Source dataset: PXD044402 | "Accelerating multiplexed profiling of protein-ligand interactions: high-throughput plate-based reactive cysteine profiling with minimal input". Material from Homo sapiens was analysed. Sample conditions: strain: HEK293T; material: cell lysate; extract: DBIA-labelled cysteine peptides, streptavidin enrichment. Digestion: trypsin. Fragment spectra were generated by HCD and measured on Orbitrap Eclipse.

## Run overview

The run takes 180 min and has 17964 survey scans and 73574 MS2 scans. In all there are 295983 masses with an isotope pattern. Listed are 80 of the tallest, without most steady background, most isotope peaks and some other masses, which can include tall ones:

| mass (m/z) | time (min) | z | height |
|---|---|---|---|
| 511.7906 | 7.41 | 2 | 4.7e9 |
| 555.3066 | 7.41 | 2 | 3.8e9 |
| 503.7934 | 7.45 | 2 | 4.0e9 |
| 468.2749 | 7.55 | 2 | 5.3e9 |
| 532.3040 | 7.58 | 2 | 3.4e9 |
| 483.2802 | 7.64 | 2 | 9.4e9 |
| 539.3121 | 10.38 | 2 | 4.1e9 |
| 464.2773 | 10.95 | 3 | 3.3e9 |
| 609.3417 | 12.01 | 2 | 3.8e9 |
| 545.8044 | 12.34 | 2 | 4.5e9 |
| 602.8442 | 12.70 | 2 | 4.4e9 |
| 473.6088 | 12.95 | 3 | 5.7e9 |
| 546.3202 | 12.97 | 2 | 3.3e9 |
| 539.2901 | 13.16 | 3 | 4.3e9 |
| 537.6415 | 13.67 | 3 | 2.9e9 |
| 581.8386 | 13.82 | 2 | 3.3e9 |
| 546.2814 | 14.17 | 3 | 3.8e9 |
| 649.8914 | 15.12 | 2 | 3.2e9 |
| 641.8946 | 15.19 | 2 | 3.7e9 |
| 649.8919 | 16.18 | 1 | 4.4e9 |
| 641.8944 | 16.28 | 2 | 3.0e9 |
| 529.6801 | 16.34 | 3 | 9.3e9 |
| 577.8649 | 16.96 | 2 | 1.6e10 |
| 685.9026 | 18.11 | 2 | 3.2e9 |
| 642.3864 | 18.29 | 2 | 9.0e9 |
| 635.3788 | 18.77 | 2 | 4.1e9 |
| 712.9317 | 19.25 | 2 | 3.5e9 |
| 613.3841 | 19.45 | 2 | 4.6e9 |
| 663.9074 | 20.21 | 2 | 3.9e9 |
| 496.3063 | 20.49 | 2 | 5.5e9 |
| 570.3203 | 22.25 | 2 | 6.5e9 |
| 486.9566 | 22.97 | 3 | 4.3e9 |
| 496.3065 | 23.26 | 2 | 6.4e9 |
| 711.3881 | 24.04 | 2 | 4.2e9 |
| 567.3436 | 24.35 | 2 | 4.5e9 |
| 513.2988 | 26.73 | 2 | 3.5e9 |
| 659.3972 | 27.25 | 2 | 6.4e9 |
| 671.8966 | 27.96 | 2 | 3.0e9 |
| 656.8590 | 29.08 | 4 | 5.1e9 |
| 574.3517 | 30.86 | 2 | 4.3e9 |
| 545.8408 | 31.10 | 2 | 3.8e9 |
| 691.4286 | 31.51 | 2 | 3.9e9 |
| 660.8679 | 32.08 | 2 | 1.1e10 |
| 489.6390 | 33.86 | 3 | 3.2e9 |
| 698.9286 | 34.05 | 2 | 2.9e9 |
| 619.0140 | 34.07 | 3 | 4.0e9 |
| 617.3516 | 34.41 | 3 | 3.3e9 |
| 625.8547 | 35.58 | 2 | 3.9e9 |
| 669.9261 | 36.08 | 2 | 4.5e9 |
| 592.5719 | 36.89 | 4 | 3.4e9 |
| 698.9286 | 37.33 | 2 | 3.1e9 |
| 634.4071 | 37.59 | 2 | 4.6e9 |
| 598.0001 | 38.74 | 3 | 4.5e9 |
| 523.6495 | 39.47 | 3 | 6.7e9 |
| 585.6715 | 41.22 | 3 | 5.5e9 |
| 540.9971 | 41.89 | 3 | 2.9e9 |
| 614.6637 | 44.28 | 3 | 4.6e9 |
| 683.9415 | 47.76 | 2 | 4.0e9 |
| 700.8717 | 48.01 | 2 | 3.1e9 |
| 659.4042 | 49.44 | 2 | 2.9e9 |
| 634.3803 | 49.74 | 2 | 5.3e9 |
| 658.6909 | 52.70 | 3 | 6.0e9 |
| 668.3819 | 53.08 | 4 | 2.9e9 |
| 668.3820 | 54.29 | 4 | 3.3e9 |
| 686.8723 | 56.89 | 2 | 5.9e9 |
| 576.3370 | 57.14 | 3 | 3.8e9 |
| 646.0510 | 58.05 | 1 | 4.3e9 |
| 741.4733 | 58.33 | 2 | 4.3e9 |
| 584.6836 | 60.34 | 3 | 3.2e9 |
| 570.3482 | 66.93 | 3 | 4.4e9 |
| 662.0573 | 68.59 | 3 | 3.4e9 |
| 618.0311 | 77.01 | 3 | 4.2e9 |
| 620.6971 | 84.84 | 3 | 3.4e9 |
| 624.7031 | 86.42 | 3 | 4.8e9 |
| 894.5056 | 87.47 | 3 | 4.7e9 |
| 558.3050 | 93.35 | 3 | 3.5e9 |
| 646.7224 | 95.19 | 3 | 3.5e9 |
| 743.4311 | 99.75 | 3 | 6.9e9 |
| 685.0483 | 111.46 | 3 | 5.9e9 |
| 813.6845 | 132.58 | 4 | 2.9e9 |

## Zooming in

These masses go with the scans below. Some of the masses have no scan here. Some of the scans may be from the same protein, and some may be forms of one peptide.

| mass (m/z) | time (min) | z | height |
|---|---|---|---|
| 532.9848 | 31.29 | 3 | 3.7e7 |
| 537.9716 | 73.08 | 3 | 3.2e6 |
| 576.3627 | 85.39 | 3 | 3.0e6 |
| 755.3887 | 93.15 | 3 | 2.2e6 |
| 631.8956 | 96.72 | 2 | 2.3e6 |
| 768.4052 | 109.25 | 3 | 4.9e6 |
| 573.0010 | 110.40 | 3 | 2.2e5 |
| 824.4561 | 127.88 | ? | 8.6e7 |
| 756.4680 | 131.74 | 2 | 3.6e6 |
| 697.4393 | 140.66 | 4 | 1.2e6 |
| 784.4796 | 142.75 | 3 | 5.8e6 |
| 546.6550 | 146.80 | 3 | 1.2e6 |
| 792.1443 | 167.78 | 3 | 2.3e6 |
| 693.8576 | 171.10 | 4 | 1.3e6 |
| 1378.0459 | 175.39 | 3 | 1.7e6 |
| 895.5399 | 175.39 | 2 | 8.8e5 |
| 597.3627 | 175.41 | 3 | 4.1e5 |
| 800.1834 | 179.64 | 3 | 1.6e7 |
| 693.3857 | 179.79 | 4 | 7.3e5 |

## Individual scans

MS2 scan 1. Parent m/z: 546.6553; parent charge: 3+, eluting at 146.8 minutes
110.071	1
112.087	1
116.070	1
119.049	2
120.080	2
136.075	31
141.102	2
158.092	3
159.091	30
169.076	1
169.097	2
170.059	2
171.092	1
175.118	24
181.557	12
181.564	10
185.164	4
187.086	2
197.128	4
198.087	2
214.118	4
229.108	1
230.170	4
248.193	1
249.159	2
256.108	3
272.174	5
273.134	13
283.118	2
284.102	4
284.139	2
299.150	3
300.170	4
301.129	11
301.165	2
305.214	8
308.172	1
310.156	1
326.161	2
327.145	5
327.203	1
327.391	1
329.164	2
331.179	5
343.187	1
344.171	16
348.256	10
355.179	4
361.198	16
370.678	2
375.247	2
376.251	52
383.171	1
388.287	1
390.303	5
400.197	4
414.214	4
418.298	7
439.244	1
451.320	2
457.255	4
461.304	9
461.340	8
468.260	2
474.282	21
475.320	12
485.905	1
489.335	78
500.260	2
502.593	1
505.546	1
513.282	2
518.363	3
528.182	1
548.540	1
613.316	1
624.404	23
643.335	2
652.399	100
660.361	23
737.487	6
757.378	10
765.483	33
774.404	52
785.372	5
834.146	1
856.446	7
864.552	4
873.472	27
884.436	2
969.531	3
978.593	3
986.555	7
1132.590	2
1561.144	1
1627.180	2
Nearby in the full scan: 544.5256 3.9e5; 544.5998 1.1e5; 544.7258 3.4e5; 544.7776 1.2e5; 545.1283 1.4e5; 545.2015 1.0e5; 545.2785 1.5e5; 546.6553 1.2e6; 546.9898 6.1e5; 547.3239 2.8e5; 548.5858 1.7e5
Match: [+304.2071]-ALYLVNWIWR, probability 99%
Source protein: ER lumen protein-retaining receptor 2 (KDELR2, P33947)
Annotated peaks:
175.118,y1
361.198,y2
474.282,y3
660.361,y4
774.404,y5
873.472,y6
986.555,y7
376.251,b1
489.335,b2
652.399,b3
765.483,b4
864.552,b5
978.593,b6
158.092,y1-NH3
343.187,y2-H2O
344.171,y2-NH3
457.255,y3-NH3
643.335,y4-NH3
757.378,y5-NH3
856.446,y6-NH3
969.531,y7-NH3
1132.590,y8-NH3
348.256,a1
461.340,a2
624.404,a3
737.487,a4
214.118,VN internal
272.174,WI-CO internal
273.134,NW-CO internal
300.170,WI internal
301.129,NW internal
327.203,LVN internal
400.197,VNW internal
414.214,NWI internal
513.282,LVNW internal
112.087,imm(R-NH3)
136.075,imm(Y)
159.091,imm(W)
305.214,whole tag

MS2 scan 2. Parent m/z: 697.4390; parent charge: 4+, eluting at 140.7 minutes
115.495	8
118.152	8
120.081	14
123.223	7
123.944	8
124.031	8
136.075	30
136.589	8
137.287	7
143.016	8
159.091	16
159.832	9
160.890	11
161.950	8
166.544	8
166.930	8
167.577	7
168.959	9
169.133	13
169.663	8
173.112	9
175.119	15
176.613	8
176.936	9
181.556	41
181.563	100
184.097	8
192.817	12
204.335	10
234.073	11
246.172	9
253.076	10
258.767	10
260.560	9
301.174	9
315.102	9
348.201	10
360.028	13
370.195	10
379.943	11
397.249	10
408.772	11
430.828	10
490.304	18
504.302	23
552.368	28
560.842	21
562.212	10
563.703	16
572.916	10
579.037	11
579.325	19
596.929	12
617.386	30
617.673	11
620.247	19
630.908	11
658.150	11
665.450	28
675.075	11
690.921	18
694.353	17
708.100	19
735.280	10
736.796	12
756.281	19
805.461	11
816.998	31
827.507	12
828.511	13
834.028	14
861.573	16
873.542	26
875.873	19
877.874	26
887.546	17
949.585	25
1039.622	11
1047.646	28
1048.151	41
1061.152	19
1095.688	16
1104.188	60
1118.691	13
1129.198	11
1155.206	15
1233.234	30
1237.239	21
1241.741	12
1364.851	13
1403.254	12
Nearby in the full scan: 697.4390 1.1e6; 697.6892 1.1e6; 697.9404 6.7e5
Match: [+304.2071]-RALAQYLLFLRLYPVLTK[+304.2071], probability 90%
Source protein: Peroxisomal membrane protein 2 (PXMP2, Q9NR77)
Annotated peaks:
552.368,y2
665.450,y3
861.573,y5
834.028,y11^2
504.302,b6^2
560.842,b7^2
617.386,b8^2
690.921,b9^2
675.075,b14^3
708.100,b15^3
1155.206,y17-NH3^2
827.507,b5-NH3
816.998,b11-NH3^2
873.542,b12-NH3^2
120.081,imm(F)
136.075,imm(Y)

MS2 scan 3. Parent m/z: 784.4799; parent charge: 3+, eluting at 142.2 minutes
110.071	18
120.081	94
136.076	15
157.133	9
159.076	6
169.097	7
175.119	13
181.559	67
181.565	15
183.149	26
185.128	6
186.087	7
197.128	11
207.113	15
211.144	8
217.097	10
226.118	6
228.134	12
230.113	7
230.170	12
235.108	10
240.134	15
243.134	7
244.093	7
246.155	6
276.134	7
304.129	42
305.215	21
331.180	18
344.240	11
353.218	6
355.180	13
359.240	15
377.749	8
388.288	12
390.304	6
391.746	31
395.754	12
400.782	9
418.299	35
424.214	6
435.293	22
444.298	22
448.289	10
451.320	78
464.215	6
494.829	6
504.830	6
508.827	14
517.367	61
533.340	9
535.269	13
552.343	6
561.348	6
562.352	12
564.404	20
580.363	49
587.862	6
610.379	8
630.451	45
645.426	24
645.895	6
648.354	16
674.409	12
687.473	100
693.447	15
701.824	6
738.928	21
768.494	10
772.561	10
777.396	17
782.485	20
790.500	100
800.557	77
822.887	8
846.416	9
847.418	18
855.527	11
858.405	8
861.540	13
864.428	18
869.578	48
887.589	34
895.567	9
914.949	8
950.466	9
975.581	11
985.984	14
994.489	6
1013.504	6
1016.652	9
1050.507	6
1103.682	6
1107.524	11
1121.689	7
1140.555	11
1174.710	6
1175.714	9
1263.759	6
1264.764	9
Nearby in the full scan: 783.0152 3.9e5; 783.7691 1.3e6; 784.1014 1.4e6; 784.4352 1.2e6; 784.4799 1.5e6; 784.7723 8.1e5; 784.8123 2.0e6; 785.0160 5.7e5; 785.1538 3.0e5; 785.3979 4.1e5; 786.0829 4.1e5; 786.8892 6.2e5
Match: [+304.2071]-LVLGLSFSAALNAPIEK[+304.2071], probability 99%
Source protein: Methylcrotonoyl-CoA carboxylase beta chain, mitochondrial (MCCC2, Q9HCC0)
Annotated peaks:
451.320,y1
580.363,y2
693.447,y3
790.500,y4
395.754,y4^2
861.540,y5
975.581,y6
418.299,b1
517.367,b2
630.451,b3
687.473,b4
800.557,b5
887.589,b6
1121.689,b8
1263.759,b10
562.352,y2-H2O
869.578,b6-H2O
1016.652,b7-H2O
1103.682,b8-H2O
1174.710,b9-H2O
390.304,a1
772.561,a5
157.133,AL-CO internal
159.076,SA internal
169.097,AP internal
183.149,PI-CO internal
185.128,AL internal
186.087,NA internal
207.113,SF-CO internal
211.144,PI internal
217.097,SF-H2O internal
228.134,LN internal
230.113,SAA internal
235.108,SF internal
243.134,IE internal
120.081,imm(F)
305.215,whole tag
Likely also present: [+304.2071]-DDLESFQLEISGFLK[+304.2071] (3+), giving b2 535.269, y2 564.404, b3 648.354, y4 768.494, b4 777.396, y5 855.527, b5 864.428

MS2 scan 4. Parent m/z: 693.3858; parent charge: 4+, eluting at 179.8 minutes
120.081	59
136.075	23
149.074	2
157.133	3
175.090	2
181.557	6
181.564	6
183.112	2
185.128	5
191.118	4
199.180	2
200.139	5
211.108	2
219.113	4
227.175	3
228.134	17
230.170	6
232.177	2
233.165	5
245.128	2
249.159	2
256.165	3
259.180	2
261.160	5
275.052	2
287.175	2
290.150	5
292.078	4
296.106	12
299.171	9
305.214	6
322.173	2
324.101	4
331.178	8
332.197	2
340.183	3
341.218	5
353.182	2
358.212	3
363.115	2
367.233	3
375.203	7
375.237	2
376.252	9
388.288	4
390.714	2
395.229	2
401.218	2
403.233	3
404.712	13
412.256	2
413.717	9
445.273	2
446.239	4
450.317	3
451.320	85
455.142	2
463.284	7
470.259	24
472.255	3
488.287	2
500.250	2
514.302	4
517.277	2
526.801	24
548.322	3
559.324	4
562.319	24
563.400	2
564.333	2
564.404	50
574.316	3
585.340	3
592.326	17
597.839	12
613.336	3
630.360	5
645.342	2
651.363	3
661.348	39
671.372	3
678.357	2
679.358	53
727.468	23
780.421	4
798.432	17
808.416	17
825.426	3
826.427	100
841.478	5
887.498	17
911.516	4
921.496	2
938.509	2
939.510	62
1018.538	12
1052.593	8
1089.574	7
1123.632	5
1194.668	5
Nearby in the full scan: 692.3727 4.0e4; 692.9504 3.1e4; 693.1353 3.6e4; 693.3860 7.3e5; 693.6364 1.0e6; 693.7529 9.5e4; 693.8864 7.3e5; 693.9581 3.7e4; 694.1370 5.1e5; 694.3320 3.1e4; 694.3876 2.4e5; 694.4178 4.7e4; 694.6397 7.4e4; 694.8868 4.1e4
Match: [+304.2071]-ASESFLLAAFLNLAMC[+57.0215]YLK[+304.2071], probability 99%
Source protein: Peptidyl-prolyl cis-trans isomerase FKBP5 (FKBP5, Q13451)
Annotated peaks:
451.320,y1
564.404,y2
727.468,y3
887.498,y4
1018.538,y5
1089.574,y6
376.252,b1
463.284,b2
592.326,b3
679.358,b4
826.427,b5
939.510,b6
1052.593,b7
1123.632,b8
1194.668,b9
780.421,y10-NH3^2
445.273,b2-H2O
574.316,b3-H2O
661.348,b4-H2O
808.416,b5-H2O
921.496,b6-H2O
564.333,a3
651.363,a4
798.432,a5
911.516,a6
157.133,LA-CO internal
185.128,LA internal
191.118,AF-CO internal
199.180,LL-CO internal
200.139,LN-CO internal
219.113,AF internal
227.175,LL internal
228.134,LN internal
233.165,FL-CO internal
256.165,LAA internal
261.160,FL internal
290.150,AAF internal
292.078,MC[+57.0215] internal
296.106,C[+57.0215]Y-CO internal
299.171,NLA internal
324.101,C[+57.0215]Y internal
332.197,AFL internal
341.218,LNL internal
363.115,AMC[+57.0215] internal
375.203,FLN internal
403.233,LAAF internal
412.256,LNLA internal
446.239,AFLN internal
455.142,MC[+57.0215]Y internal
488.287,FLNL internal
120.081,imm(F)
136.075,imm(Y)
305.214,whole tag

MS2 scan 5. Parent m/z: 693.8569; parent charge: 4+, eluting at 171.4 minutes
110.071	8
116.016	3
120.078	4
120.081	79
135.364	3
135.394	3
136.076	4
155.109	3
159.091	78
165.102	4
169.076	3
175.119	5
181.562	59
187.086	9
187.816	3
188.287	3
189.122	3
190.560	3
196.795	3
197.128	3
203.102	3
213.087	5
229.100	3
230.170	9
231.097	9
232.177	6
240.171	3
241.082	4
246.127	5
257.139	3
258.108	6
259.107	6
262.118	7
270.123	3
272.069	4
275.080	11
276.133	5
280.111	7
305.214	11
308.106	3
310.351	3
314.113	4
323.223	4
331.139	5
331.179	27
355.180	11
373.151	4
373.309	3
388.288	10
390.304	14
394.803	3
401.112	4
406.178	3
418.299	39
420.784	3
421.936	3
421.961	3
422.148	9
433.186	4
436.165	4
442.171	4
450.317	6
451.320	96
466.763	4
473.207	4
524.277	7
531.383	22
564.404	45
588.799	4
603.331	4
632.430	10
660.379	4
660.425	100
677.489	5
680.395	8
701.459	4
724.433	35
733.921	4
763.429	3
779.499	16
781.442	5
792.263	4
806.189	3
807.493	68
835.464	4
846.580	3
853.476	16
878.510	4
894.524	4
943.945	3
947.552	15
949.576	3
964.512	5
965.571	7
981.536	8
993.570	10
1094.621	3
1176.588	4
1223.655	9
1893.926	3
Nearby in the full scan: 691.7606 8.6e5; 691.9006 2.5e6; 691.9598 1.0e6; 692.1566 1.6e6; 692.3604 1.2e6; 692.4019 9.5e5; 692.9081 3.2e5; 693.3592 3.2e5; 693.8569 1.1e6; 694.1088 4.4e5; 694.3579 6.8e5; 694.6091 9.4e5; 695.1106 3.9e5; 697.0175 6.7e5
Match: [+304.2071]-ILEFWTEFNC[+57.0215]FQEC[+57.0215]LK[+304.2071], probability 99%
Source protein: Isoleucine--tRNA ligase, cytoplasmic (IARS1, P41252)
Annotated peaks:
451.320,y1
564.404,y2
724.433,y3
853.476,y4
981.536,y5
418.299,b1
531.383,b2
660.425,b3
807.493,b4
993.570,b5
1094.621,b6
1223.655,b7
835.464,y4-H2O
964.512,y5-NH3
390.304,a1
632.430,a3
779.499,a4
203.102,TE-CO internal
213.087,TE-H2O internal
231.097,TE internal
258.108,QE internal
262.118,FN internal
275.080,NC[+57.0215] internal
276.133,FQ internal
280.111,C[+57.0215]F-CO internal
308.106,C[+57.0215]F internal
422.148,FNC[+57.0215] internal
436.165,C[+57.0215]FQ internal
120.081,imm(F)
159.091,imm(W)
305.214,whole tag

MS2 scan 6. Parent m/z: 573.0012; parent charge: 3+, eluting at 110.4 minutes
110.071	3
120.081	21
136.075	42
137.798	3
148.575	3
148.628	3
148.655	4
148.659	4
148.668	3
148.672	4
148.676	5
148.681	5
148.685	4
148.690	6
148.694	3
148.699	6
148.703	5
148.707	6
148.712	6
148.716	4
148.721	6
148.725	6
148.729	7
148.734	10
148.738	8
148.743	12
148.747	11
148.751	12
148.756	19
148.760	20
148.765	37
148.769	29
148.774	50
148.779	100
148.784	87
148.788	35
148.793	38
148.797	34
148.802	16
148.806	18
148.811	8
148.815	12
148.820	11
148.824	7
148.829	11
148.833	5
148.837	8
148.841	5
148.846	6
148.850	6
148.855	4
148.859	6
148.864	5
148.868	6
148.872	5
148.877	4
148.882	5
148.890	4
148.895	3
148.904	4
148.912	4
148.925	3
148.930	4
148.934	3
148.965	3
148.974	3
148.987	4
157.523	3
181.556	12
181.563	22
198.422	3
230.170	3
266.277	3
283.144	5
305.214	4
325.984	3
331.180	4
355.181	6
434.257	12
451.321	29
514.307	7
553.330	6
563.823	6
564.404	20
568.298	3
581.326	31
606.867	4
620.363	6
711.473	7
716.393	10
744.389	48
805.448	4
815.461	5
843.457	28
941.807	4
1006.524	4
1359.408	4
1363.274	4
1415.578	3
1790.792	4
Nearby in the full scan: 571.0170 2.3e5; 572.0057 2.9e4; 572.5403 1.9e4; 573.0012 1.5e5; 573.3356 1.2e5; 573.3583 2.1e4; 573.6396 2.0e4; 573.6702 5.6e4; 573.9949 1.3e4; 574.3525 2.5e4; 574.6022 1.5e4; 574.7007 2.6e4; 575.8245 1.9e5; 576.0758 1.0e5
Match: [+304.2071]-EFYVYFLK[+304.2071], probability 99%
Source protein: HAUS augmin-like complex subunit 3 (HAUS3, Q68CZ6)
Annotated peaks:
451.321,y1
564.404,y2
711.473,y3
434.257,b1
581.326,b2
744.389,b3
843.457,b4
1006.524,b5
553.330,a2
716.393,a3
815.461,a4
120.081,imm(F)
136.075,imm(Y)
305.214,whole tag

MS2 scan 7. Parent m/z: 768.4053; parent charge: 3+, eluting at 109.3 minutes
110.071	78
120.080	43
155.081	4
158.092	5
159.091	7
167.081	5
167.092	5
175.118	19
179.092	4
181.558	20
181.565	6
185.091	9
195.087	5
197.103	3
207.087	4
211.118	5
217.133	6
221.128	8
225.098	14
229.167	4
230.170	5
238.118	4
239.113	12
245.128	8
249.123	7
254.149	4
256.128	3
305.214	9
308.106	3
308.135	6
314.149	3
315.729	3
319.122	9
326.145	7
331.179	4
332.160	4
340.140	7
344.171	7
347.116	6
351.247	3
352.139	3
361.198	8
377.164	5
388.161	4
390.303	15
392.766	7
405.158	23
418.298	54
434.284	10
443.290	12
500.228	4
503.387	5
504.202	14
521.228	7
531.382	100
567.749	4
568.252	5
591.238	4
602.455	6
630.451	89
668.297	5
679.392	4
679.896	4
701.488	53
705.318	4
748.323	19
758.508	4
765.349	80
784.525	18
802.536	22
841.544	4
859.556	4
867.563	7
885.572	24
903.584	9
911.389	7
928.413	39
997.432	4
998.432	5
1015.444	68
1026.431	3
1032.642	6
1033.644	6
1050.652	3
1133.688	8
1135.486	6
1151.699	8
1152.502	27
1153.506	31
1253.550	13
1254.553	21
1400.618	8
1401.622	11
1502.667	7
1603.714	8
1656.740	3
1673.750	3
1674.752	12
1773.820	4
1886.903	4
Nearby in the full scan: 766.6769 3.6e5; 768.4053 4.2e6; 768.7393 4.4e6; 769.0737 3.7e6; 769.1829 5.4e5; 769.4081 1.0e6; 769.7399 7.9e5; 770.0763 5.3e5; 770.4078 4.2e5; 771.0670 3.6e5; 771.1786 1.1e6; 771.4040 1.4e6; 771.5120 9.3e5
Match: [+304.2071]-LLVATTFTHSYPFC[+57.0215]WR, probability 99%
Source protein: Isoleucine--tRNA ligase, cytoplasmic (IARS1, P41252)
Annotated peaks:
175.118,y1
361.198,y2
521.228,y3
668.297,y4
765.349,y5
928.413,y6
1015.444,y7
1152.502,y8
1253.550,y9
1400.618,y10
1673.750,y13
418.298,b1
531.382,b2
630.451,b3
701.488,b4
802.536,b5
903.584,b6
1050.652,b7
1151.699,b8
158.092,y1-NH3
344.171,y2-NH3
504.202,y3-NH3
748.323,y5-NH3
911.389,y6-NH3
997.432,y7-H2O
1135.486,y8-NH3
567.749,y8-H2O^2
784.525,b5-H2O
885.572,b6-H2O
1032.642,b7-H2O
1133.688,b8-H2O
679.392,b10-H2O^2
390.303,a1
503.387,a2
602.455,a3
197.103,HS-CO internal
207.087,HS-H2O internal
211.118,TH-CO internal
217.133,PF-CO internal
221.128,TF-CO internal
225.098,HS internal
239.113,TH internal
245.128,PF internal
249.123,TF internal
308.106,FC[+57.0215] internal
308.135,THS-H2O internal
319.122,C[+57.0215]W-CO internal
326.145,THS internal
347.116,C[+57.0215]W internal
388.161,HSY internal
405.158,PFC[+57.0215] internal
591.238,PFC[+57.0215]W internal
110.071,imm(H)
120.080,imm(F)
159.091,imm(W)
305.214,whole tag
568.252,y8-H2O^2+i
679.896,b10-H2O^2+i
998.432,y7-H2O+i
1033.644,b7-H2O+i
1153.506,y8+i
1401.622,y10+i

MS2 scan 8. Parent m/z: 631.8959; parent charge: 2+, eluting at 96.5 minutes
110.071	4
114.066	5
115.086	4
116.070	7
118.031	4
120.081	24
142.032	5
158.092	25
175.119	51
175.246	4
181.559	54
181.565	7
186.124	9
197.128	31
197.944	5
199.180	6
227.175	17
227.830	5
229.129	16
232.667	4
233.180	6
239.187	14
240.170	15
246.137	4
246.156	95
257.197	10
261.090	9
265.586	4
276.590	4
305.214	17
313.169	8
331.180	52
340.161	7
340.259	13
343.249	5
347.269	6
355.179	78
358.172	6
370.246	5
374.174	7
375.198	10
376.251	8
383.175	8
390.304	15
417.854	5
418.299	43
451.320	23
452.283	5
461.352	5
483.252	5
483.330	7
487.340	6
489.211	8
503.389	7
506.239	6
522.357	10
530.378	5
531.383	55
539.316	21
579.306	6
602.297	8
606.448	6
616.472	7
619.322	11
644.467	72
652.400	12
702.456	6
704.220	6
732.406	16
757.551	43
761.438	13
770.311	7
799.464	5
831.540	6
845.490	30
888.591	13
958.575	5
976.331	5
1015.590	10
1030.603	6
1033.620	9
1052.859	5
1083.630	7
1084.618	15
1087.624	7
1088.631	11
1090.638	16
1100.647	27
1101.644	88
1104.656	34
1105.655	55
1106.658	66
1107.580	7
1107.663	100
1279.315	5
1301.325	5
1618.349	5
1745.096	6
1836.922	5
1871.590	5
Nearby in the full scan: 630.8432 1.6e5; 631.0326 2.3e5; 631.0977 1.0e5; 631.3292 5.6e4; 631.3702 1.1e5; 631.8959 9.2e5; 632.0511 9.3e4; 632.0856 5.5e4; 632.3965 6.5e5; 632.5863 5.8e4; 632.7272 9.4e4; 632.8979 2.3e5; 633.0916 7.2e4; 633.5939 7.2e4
Match: [+304.2071]-LLILMEAR, probability 99%
Source protein: Isoleucine--tRNA ligase, cytoplasmic (IARS1, P41252)
Annotated peaks:
175.119,y1
246.156,y2
375.198,y3
506.239,y4
619.322,y5
732.406,y6
845.490,y7
418.299,b1
531.383,b2
644.467,b3
757.551,b4
888.591,b5
158.092,y1-NH3
229.129,y2-NH3
358.172,y3-NH3
489.211,y4-NH3
602.297,y5-NH3
390.304,a1
503.389,a2
616.472,a3
340.259,LIL internal
374.174,LME internal
305.214,whole tag

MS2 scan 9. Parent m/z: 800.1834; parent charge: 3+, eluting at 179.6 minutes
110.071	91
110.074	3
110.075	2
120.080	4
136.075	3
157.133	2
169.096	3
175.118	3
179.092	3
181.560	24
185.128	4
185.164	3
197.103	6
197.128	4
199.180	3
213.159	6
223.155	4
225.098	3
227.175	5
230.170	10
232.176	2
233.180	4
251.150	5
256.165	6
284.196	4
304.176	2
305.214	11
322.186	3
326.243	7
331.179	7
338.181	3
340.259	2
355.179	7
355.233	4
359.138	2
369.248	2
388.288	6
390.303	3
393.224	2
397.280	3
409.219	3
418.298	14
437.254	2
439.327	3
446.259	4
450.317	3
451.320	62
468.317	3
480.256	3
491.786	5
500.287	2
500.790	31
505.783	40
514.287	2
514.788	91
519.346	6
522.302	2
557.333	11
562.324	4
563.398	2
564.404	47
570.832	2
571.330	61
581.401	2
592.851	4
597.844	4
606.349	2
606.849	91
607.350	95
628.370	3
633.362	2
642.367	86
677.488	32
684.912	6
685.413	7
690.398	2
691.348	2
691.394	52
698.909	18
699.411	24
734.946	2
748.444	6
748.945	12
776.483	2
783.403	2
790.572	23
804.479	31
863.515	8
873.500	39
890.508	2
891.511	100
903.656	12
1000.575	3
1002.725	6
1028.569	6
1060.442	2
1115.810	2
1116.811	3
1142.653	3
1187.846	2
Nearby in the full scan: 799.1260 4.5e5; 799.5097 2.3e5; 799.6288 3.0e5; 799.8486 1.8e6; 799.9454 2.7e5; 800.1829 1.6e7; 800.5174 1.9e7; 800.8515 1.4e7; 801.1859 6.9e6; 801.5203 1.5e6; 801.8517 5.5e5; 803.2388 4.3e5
Match: [+304.2071]-LTGDLSHLAAIVILLLK[+304.2071], probability 99%
Source protein: ER lumen protein-retaining receptor 2 (KDELR2, P33947)
Annotated peaks:
451.320,y1
564.404,y2
677.488,y3
790.572,y4
903.656,y5
1002.725,y6
1115.810,y7
418.298,b1
519.346,b2
691.394,b4
804.479,b5
891.511,b6
1028.569,b7
514.788,b7^2
571.330,b8^2
606.849,b9^2
642.367,b10^2
698.909,b11^2
748.444,b12^2
873.500,b6-H2O
505.783,b7-H2O^2
562.324,b8-H2O^2
597.844,b9-H2O^2
633.362,b10-H2O^2
390.303,a1
776.483,a5
863.515,a6
1000.575,a7
157.133,LA-CO internal
185.128,LA internal
185.164,IV-CO internal
197.103,SH-CO internal
199.180,IL-CO internal
213.159,IV internal
223.155,HL-CO internal
225.098,SH internal
227.175,IL internal
251.150,HL internal
256.165,LAA internal
284.196,AIV internal
322.186,HLA internal
326.243,IVI internal
338.181,LSH internal
340.259,ILL internal
355.233,AAIV internal
369.248,LAAI internal
393.224,HLAA internal
397.280,AIVI internal
409.219,SHLA internal
439.327,IVIL internal
110.071,imm(H)
305.214,whole tag
607.350,b9^2+i
699.411,b11^2+i
1116.811,y7+i

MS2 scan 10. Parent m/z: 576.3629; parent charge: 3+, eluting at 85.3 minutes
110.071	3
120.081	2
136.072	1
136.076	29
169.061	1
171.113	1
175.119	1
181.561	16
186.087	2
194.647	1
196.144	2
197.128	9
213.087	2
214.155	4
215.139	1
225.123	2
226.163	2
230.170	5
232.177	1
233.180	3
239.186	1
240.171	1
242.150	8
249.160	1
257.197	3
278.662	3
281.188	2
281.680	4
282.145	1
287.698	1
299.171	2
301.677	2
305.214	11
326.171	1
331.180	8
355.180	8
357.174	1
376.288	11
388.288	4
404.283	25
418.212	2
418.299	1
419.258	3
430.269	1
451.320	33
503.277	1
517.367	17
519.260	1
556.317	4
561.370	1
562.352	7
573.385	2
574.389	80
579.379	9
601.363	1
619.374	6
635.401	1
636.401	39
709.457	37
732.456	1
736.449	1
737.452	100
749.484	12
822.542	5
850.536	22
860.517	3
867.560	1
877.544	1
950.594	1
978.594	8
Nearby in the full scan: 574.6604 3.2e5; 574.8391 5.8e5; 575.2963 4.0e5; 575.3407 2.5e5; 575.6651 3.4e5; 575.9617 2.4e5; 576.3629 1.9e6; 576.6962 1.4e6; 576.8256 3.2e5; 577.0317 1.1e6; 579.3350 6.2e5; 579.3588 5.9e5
Match: [+304.2071]-VLGYIQLGQK[+304.2071], probability 99%
Source protein: Aldehyde dehydrogenase X, mitochondrial (ALDH1B1, P30837)
Annotated peaks:
451.320,y1
226.163,y1^2
579.379,y2
636.401,y3
749.484,y4
877.544,y5
404.283,b1
517.367,b2
574.389,b3
737.452,b4
850.536,b5
978.594,b6
561.370,y2-H2O
562.352,y2-NH3
281.680,y2-NH3^2
619.374,y3-NH3
732.456,y4-NH3
860.517,y5-NH3
376.288,a1
709.457,a4
822.542,a5
950.594,a6
171.113,LG internal
186.087,GQ internal
214.155,IQ-CO internal
242.150,IQ internal
299.171,QLG internal
136.076,imm(Y)
305.214,whole tag

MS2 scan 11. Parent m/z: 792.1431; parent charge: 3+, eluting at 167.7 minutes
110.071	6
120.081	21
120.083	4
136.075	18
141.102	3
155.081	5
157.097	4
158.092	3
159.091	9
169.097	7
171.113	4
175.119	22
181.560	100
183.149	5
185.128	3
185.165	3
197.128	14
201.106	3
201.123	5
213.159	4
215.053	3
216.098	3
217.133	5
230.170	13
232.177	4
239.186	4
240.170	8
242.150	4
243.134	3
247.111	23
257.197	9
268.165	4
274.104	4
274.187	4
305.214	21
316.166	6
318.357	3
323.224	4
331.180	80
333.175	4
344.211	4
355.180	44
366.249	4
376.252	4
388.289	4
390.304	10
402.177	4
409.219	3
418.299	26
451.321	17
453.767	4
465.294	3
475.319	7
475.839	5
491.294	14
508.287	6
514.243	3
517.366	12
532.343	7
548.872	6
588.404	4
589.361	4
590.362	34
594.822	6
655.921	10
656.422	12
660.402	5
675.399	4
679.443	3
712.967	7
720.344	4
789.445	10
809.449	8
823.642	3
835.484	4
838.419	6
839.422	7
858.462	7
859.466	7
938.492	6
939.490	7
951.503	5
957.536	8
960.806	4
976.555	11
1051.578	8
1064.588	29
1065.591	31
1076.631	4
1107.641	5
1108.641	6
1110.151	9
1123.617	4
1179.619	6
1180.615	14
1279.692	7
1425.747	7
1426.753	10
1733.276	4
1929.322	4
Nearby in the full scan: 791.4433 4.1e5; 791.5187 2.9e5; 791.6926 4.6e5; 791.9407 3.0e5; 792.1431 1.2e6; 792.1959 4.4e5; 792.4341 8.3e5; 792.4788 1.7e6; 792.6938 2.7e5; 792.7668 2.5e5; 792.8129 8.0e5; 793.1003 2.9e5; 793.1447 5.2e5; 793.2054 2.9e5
Match: [+304.2071]-LVK[+304.2071]FVDILTNWYVR, probability 99%
Source protein: Isoleucine--tRNA ligase, cytoplasmic (IARS1, P41252)
Annotated peaks:
175.119,y1
274.187,y2
838.419,y6
951.503,y7
1064.588,y8
1179.619,y9
1425.747,y11
418.299,b1
517.366,b2
548.872,b4^2
655.921,b6^2
158.092,y1-NH3
720.344,y5-NH3
390.304,a1
402.177,TNW internal
679.443,VK[+304.2071]F internal
120.081,imm(F)
136.075,imm(Y)
159.091,imm(W)
305.214,whole tag
656.422,b6^2+i
1065.591,y8+i
1426.753,y11+i

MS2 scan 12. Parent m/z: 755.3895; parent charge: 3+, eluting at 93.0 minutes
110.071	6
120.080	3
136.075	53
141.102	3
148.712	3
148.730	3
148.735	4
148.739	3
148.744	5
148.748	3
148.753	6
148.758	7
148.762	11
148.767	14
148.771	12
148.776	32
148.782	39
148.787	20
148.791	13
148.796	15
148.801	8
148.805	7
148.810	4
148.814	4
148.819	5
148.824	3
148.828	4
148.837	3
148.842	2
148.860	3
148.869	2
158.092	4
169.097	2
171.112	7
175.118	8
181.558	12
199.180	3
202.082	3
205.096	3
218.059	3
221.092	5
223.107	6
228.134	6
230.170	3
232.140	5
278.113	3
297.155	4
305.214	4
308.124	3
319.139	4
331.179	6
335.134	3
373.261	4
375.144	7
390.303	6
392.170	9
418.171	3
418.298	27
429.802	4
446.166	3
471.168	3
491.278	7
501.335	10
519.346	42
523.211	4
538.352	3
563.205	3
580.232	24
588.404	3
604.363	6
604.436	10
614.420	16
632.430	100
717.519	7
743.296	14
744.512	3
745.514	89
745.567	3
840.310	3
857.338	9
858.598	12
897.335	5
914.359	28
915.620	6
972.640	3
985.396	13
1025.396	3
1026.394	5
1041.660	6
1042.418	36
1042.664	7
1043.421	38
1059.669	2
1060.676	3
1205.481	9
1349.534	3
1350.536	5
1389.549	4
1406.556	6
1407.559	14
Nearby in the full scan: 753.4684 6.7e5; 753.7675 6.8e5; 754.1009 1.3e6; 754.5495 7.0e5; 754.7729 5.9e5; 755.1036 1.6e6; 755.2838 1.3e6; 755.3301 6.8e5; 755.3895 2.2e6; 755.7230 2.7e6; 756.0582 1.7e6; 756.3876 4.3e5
Match: [+304.2071]-ITLIIGGSYGAGNYGMC[+57.0215]GR, probability 99%
Source protein: Methylcrotonoyl-CoA carboxylase beta chain, mitochondrial (MCCC2, Q9HCC0)
Annotated peaks:
175.118,y1
232.140,y2
392.170,y3
523.211,y4
580.232,y5
743.296,y6
857.338,y7
914.359,y8
985.396,y9
1042.418,y10
1205.481,y11
1349.534,y13
1406.556,y14
418.298,b1
519.346,b2
632.430,b3
745.514,b4
858.598,b5
915.620,b6
972.640,b7
1059.669,b8
158.092,y1-NH3
375.144,y3-NH3
563.205,y5-NH3
840.310,y7-NH3
897.335,y8-NH3
1025.396,y10-NH3
501.335,b2-H2O
614.420,b3-H2O
1041.660,b8-H2O
390.303,a1
604.436,a3
717.519,a4
171.112,IG internal
202.082,GGS internal
218.059,C[+57.0215]G internal
221.092,YG internal
228.134,IGG internal
278.113,NY internal
308.124,GSY internal
335.134,GNY internal
136.075,imm(Y)
305.214,whole tag
1042.664,b8-H2O+i
1043.421,y10+i
1060.676,b8+i
1350.536,y13+i

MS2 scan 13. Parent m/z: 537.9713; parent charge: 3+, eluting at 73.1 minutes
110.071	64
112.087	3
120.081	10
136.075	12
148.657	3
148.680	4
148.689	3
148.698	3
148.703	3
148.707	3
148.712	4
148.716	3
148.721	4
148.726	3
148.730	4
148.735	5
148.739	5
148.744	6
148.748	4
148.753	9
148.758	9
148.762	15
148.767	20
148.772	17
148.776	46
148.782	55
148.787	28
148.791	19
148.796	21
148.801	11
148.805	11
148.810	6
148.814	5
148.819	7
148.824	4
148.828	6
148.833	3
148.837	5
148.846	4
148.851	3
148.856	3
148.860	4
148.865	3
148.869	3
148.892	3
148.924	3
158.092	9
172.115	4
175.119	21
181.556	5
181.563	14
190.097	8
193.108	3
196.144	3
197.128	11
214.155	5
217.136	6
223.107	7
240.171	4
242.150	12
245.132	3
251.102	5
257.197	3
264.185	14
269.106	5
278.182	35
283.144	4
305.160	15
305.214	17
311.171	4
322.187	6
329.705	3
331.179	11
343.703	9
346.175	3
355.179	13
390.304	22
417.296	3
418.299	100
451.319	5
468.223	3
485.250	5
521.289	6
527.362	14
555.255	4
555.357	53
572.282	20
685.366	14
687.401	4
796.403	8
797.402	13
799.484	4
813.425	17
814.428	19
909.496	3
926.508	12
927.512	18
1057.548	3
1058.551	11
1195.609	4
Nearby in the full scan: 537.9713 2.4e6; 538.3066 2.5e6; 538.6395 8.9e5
Match: [+304.2071]-LHMLQISYFR, probability 99%
Source protein: Endothelial protein C receptor (PROCR, Q9UNN8)
Annotated peaks:
175.119,y1
322.187,y2
485.250,y3
572.282,y4
685.366,y5
813.425,y6
926.508,y7
1057.548,y8
418.299,b1
555.357,b2
278.182,b2^2
343.703,b3^2
799.484,b4
158.092,y1-NH3
305.160,y2-NH3
468.223,y3-NH3
555.255,y4-NH3
796.403,y6-NH3
390.304,a1
527.362,a2
214.155,LQ-CO internal
217.136,ML-CO internal
223.107,SY-CO internal
242.150,LQ internal
245.132,ML internal
251.102,SY internal
269.106,HM internal
110.071,imm(H)
112.087,imm(R-NH3)
120.081,imm(F)
136.075,imm(Y)
305.214,whole tag

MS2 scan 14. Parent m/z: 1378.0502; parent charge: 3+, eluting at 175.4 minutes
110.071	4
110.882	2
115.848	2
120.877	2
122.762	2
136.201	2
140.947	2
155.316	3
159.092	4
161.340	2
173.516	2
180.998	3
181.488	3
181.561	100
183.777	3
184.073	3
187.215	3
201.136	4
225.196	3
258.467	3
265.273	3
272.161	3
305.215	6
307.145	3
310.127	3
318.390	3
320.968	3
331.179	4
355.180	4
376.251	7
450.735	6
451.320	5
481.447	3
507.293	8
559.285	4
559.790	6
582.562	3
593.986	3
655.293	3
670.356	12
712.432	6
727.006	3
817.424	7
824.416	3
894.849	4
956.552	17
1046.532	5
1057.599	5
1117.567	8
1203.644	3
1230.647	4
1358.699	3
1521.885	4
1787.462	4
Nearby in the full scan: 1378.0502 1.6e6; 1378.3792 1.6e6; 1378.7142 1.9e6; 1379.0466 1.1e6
Match: [+304.2071]-AMYFTQALQAGTVWVNTYNIVTC[+57.0215]HTPFGGFK[+304.2071] at M+1, probability 85%
Source protein: Aldehyde dehydrogenase X, mitochondrial (ALDH1B1, P30837)
Annotated peaks:
451.320,y1
712.432,y4
956.552,y6
1057.599,y7
376.251,b1
507.293,b2
670.356,b3
817.424,b4
1046.532,b6
1117.567,b7
1230.647,b8
1358.699,b9
110.071,imm(H)
159.092,imm(W)
305.215,whole tag

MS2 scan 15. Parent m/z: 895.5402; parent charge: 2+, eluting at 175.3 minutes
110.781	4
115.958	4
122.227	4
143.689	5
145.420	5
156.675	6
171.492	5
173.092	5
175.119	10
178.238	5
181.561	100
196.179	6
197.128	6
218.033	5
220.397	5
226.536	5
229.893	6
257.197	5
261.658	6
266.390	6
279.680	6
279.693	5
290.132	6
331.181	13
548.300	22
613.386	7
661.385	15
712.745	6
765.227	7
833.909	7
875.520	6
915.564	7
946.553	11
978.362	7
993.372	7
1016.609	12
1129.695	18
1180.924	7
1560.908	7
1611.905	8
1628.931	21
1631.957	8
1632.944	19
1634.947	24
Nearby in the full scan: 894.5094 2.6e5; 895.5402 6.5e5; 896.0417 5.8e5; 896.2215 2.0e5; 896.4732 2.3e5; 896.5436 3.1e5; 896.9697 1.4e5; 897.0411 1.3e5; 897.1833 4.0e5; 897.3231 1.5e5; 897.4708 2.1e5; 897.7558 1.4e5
Match: [+304.2071]-NEILTAILASLTAR, probability 90%
Source protein: Alpha-ketoglutarate-dependent dioxygenase FTO (FTO, Q9C0B1)
Annotated peaks:
175.119,y1
915.564,y9
1016.609,y10
1129.695,y11
548.300,b2
661.385,b3
875.520,b5
946.553,b6
613.386,y12-NH3^2

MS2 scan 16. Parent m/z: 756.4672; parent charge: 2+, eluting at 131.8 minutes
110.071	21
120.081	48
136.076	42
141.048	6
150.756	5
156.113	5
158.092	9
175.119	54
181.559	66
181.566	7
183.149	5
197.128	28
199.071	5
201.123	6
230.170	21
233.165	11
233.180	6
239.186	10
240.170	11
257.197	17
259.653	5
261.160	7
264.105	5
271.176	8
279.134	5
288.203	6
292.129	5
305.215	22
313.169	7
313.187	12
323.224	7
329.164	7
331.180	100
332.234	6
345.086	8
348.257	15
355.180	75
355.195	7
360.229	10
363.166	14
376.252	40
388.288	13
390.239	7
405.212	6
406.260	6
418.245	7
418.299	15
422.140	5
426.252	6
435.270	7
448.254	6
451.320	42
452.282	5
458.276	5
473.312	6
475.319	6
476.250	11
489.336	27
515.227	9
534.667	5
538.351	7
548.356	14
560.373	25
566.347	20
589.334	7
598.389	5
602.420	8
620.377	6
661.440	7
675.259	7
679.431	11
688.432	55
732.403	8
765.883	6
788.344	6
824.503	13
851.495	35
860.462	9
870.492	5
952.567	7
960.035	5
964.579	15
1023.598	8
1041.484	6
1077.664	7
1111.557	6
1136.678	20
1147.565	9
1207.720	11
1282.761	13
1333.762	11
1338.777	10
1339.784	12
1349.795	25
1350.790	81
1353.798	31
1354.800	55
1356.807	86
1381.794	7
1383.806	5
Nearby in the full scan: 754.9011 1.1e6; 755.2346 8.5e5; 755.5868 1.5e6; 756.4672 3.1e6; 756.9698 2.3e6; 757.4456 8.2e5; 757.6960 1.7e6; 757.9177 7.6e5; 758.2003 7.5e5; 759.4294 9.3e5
Match: [+304.2071]-ALAQYLLFLR, probability 99%
Source protein: Peroxisomal membrane protein 2 (PXMP2, Q9NR77)
Annotated peaks:
175.119,y1
288.203,y2
435.270,y3
548.356,y4
661.440,y5
824.503,y6
952.567,y7
1023.598,y8
1136.678,y9
376.252,b1
489.336,b2
560.373,b3
688.432,b4
851.495,b5
964.579,b6
1077.664,b7
158.092,y1-NH3
271.176,y2-NH3
418.245,y3-NH3
348.257,a1
313.187,LAQ internal
363.166,AQY internal
390.239,YLL internal
405.212,QYL internal
476.250,LAQY internal
120.081,imm(F)
136.076,imm(Y)
305.215,whole tag

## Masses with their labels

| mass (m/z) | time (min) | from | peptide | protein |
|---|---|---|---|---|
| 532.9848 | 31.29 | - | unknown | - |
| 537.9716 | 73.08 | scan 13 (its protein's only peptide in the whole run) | [+304.2071]-LHMLQISYFR | PROCR (rests on one peptide) |
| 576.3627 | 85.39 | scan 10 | [+304.2071]-VLGYIQLGQK[+304.2071] | ALDH1B1 |
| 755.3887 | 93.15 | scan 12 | [+304.2071]-ITLIIGGSYGAGNYGMC[+57.0215]GR | MCCC2 |
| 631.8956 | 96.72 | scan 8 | [+304.2071]-LLILMEAR | IARS1 |
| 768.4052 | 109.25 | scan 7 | [+304.2071]-LLVATTFTHSYPFC[+57.0215]WR | IARS1 |
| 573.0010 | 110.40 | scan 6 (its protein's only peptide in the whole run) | [+304.2071]-EFYVYFLK[+304.2071] | HAUS3 (rests on one peptide) |
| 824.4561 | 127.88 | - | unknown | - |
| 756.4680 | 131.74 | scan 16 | [+304.2071]-ALAQYLLFLR | PXMP2 |
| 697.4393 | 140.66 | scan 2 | [+304.2071]-RALAQYLLFLRLYPVLTK[+304.2071] | PXMP2 |
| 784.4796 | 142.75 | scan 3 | [+304.2071]-LVLGLSFSAALNAPIEK[+304.2071] | MCCC2 |
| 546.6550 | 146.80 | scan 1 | [+304.2071]-ALYLVNWIWR | KDELR2 |
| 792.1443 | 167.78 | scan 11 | [+304.2071]-LVK[+304.2071]FVDILTNWYVR | IARS1 |
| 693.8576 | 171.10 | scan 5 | [+304.2071]-ILEFWTEFNC[+57.0215]FQEC[+57.0215]LK[+304.2071] | IARS1 |
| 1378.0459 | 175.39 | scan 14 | [+304.2071]-AMYFTQALQAGTVWVNTYNIVTC[+57.0215]HTPFGGFK[+304.2071] at M+1 | ALDH1B1 |
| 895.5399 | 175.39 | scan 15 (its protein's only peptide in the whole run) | [+304.2071]-NEILTAILASLTAR | FTO (rests on one peptide) |
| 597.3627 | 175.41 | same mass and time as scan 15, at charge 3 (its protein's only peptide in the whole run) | [+304.2071]-NEILTAILASLTAR | FTO (rests on one peptide) |
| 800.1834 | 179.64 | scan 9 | [+304.2071]-LTGDLSHLAAIVILLLK[+304.2071] | KDELR2 |
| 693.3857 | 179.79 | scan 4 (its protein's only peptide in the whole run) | [+304.2071]-ASESFLLAAFLNLAMC[+57.0215]YLK[+304.2071] | FKBP5 (rests on one peptide) |

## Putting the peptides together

- Scans 1 and 9: 2 peptides of ER lumen protein-retaining receptor 2 (KDELR2, P33947). These scans cover residues 6-22 and 160-169 of its 212 residues.
- Scans 2 and 16: 2 peptides of Peroxisomal membrane protein 2 (PXMP2, Q9NR77). These scans cover residues 20-37 of its 195 residues.
- Scans 3 and 12: 2 peptides of Methylcrotonoyl-CoA carboxylase beta chain, mitochondrial (MCCC2, Q9HCC0). These scans cover residues 437-455 and 539-555 of its 563 residues.
- Scans 5, 7, 8 and 11: 4 peptides of Isoleucine--tRNA ligase, cytoplasmic (IARS1, P41252). These scans cover residues 18-33, 255-262, 387-402 and 723-736 of its 1262 residues.
- Scans 10 and 14: 2 peptides of Aldehyde dehydrogenase X, mitochondrial (ALDH1B1, P30837). These scans cover residues 370-379 and 456-486 of its 517 residues.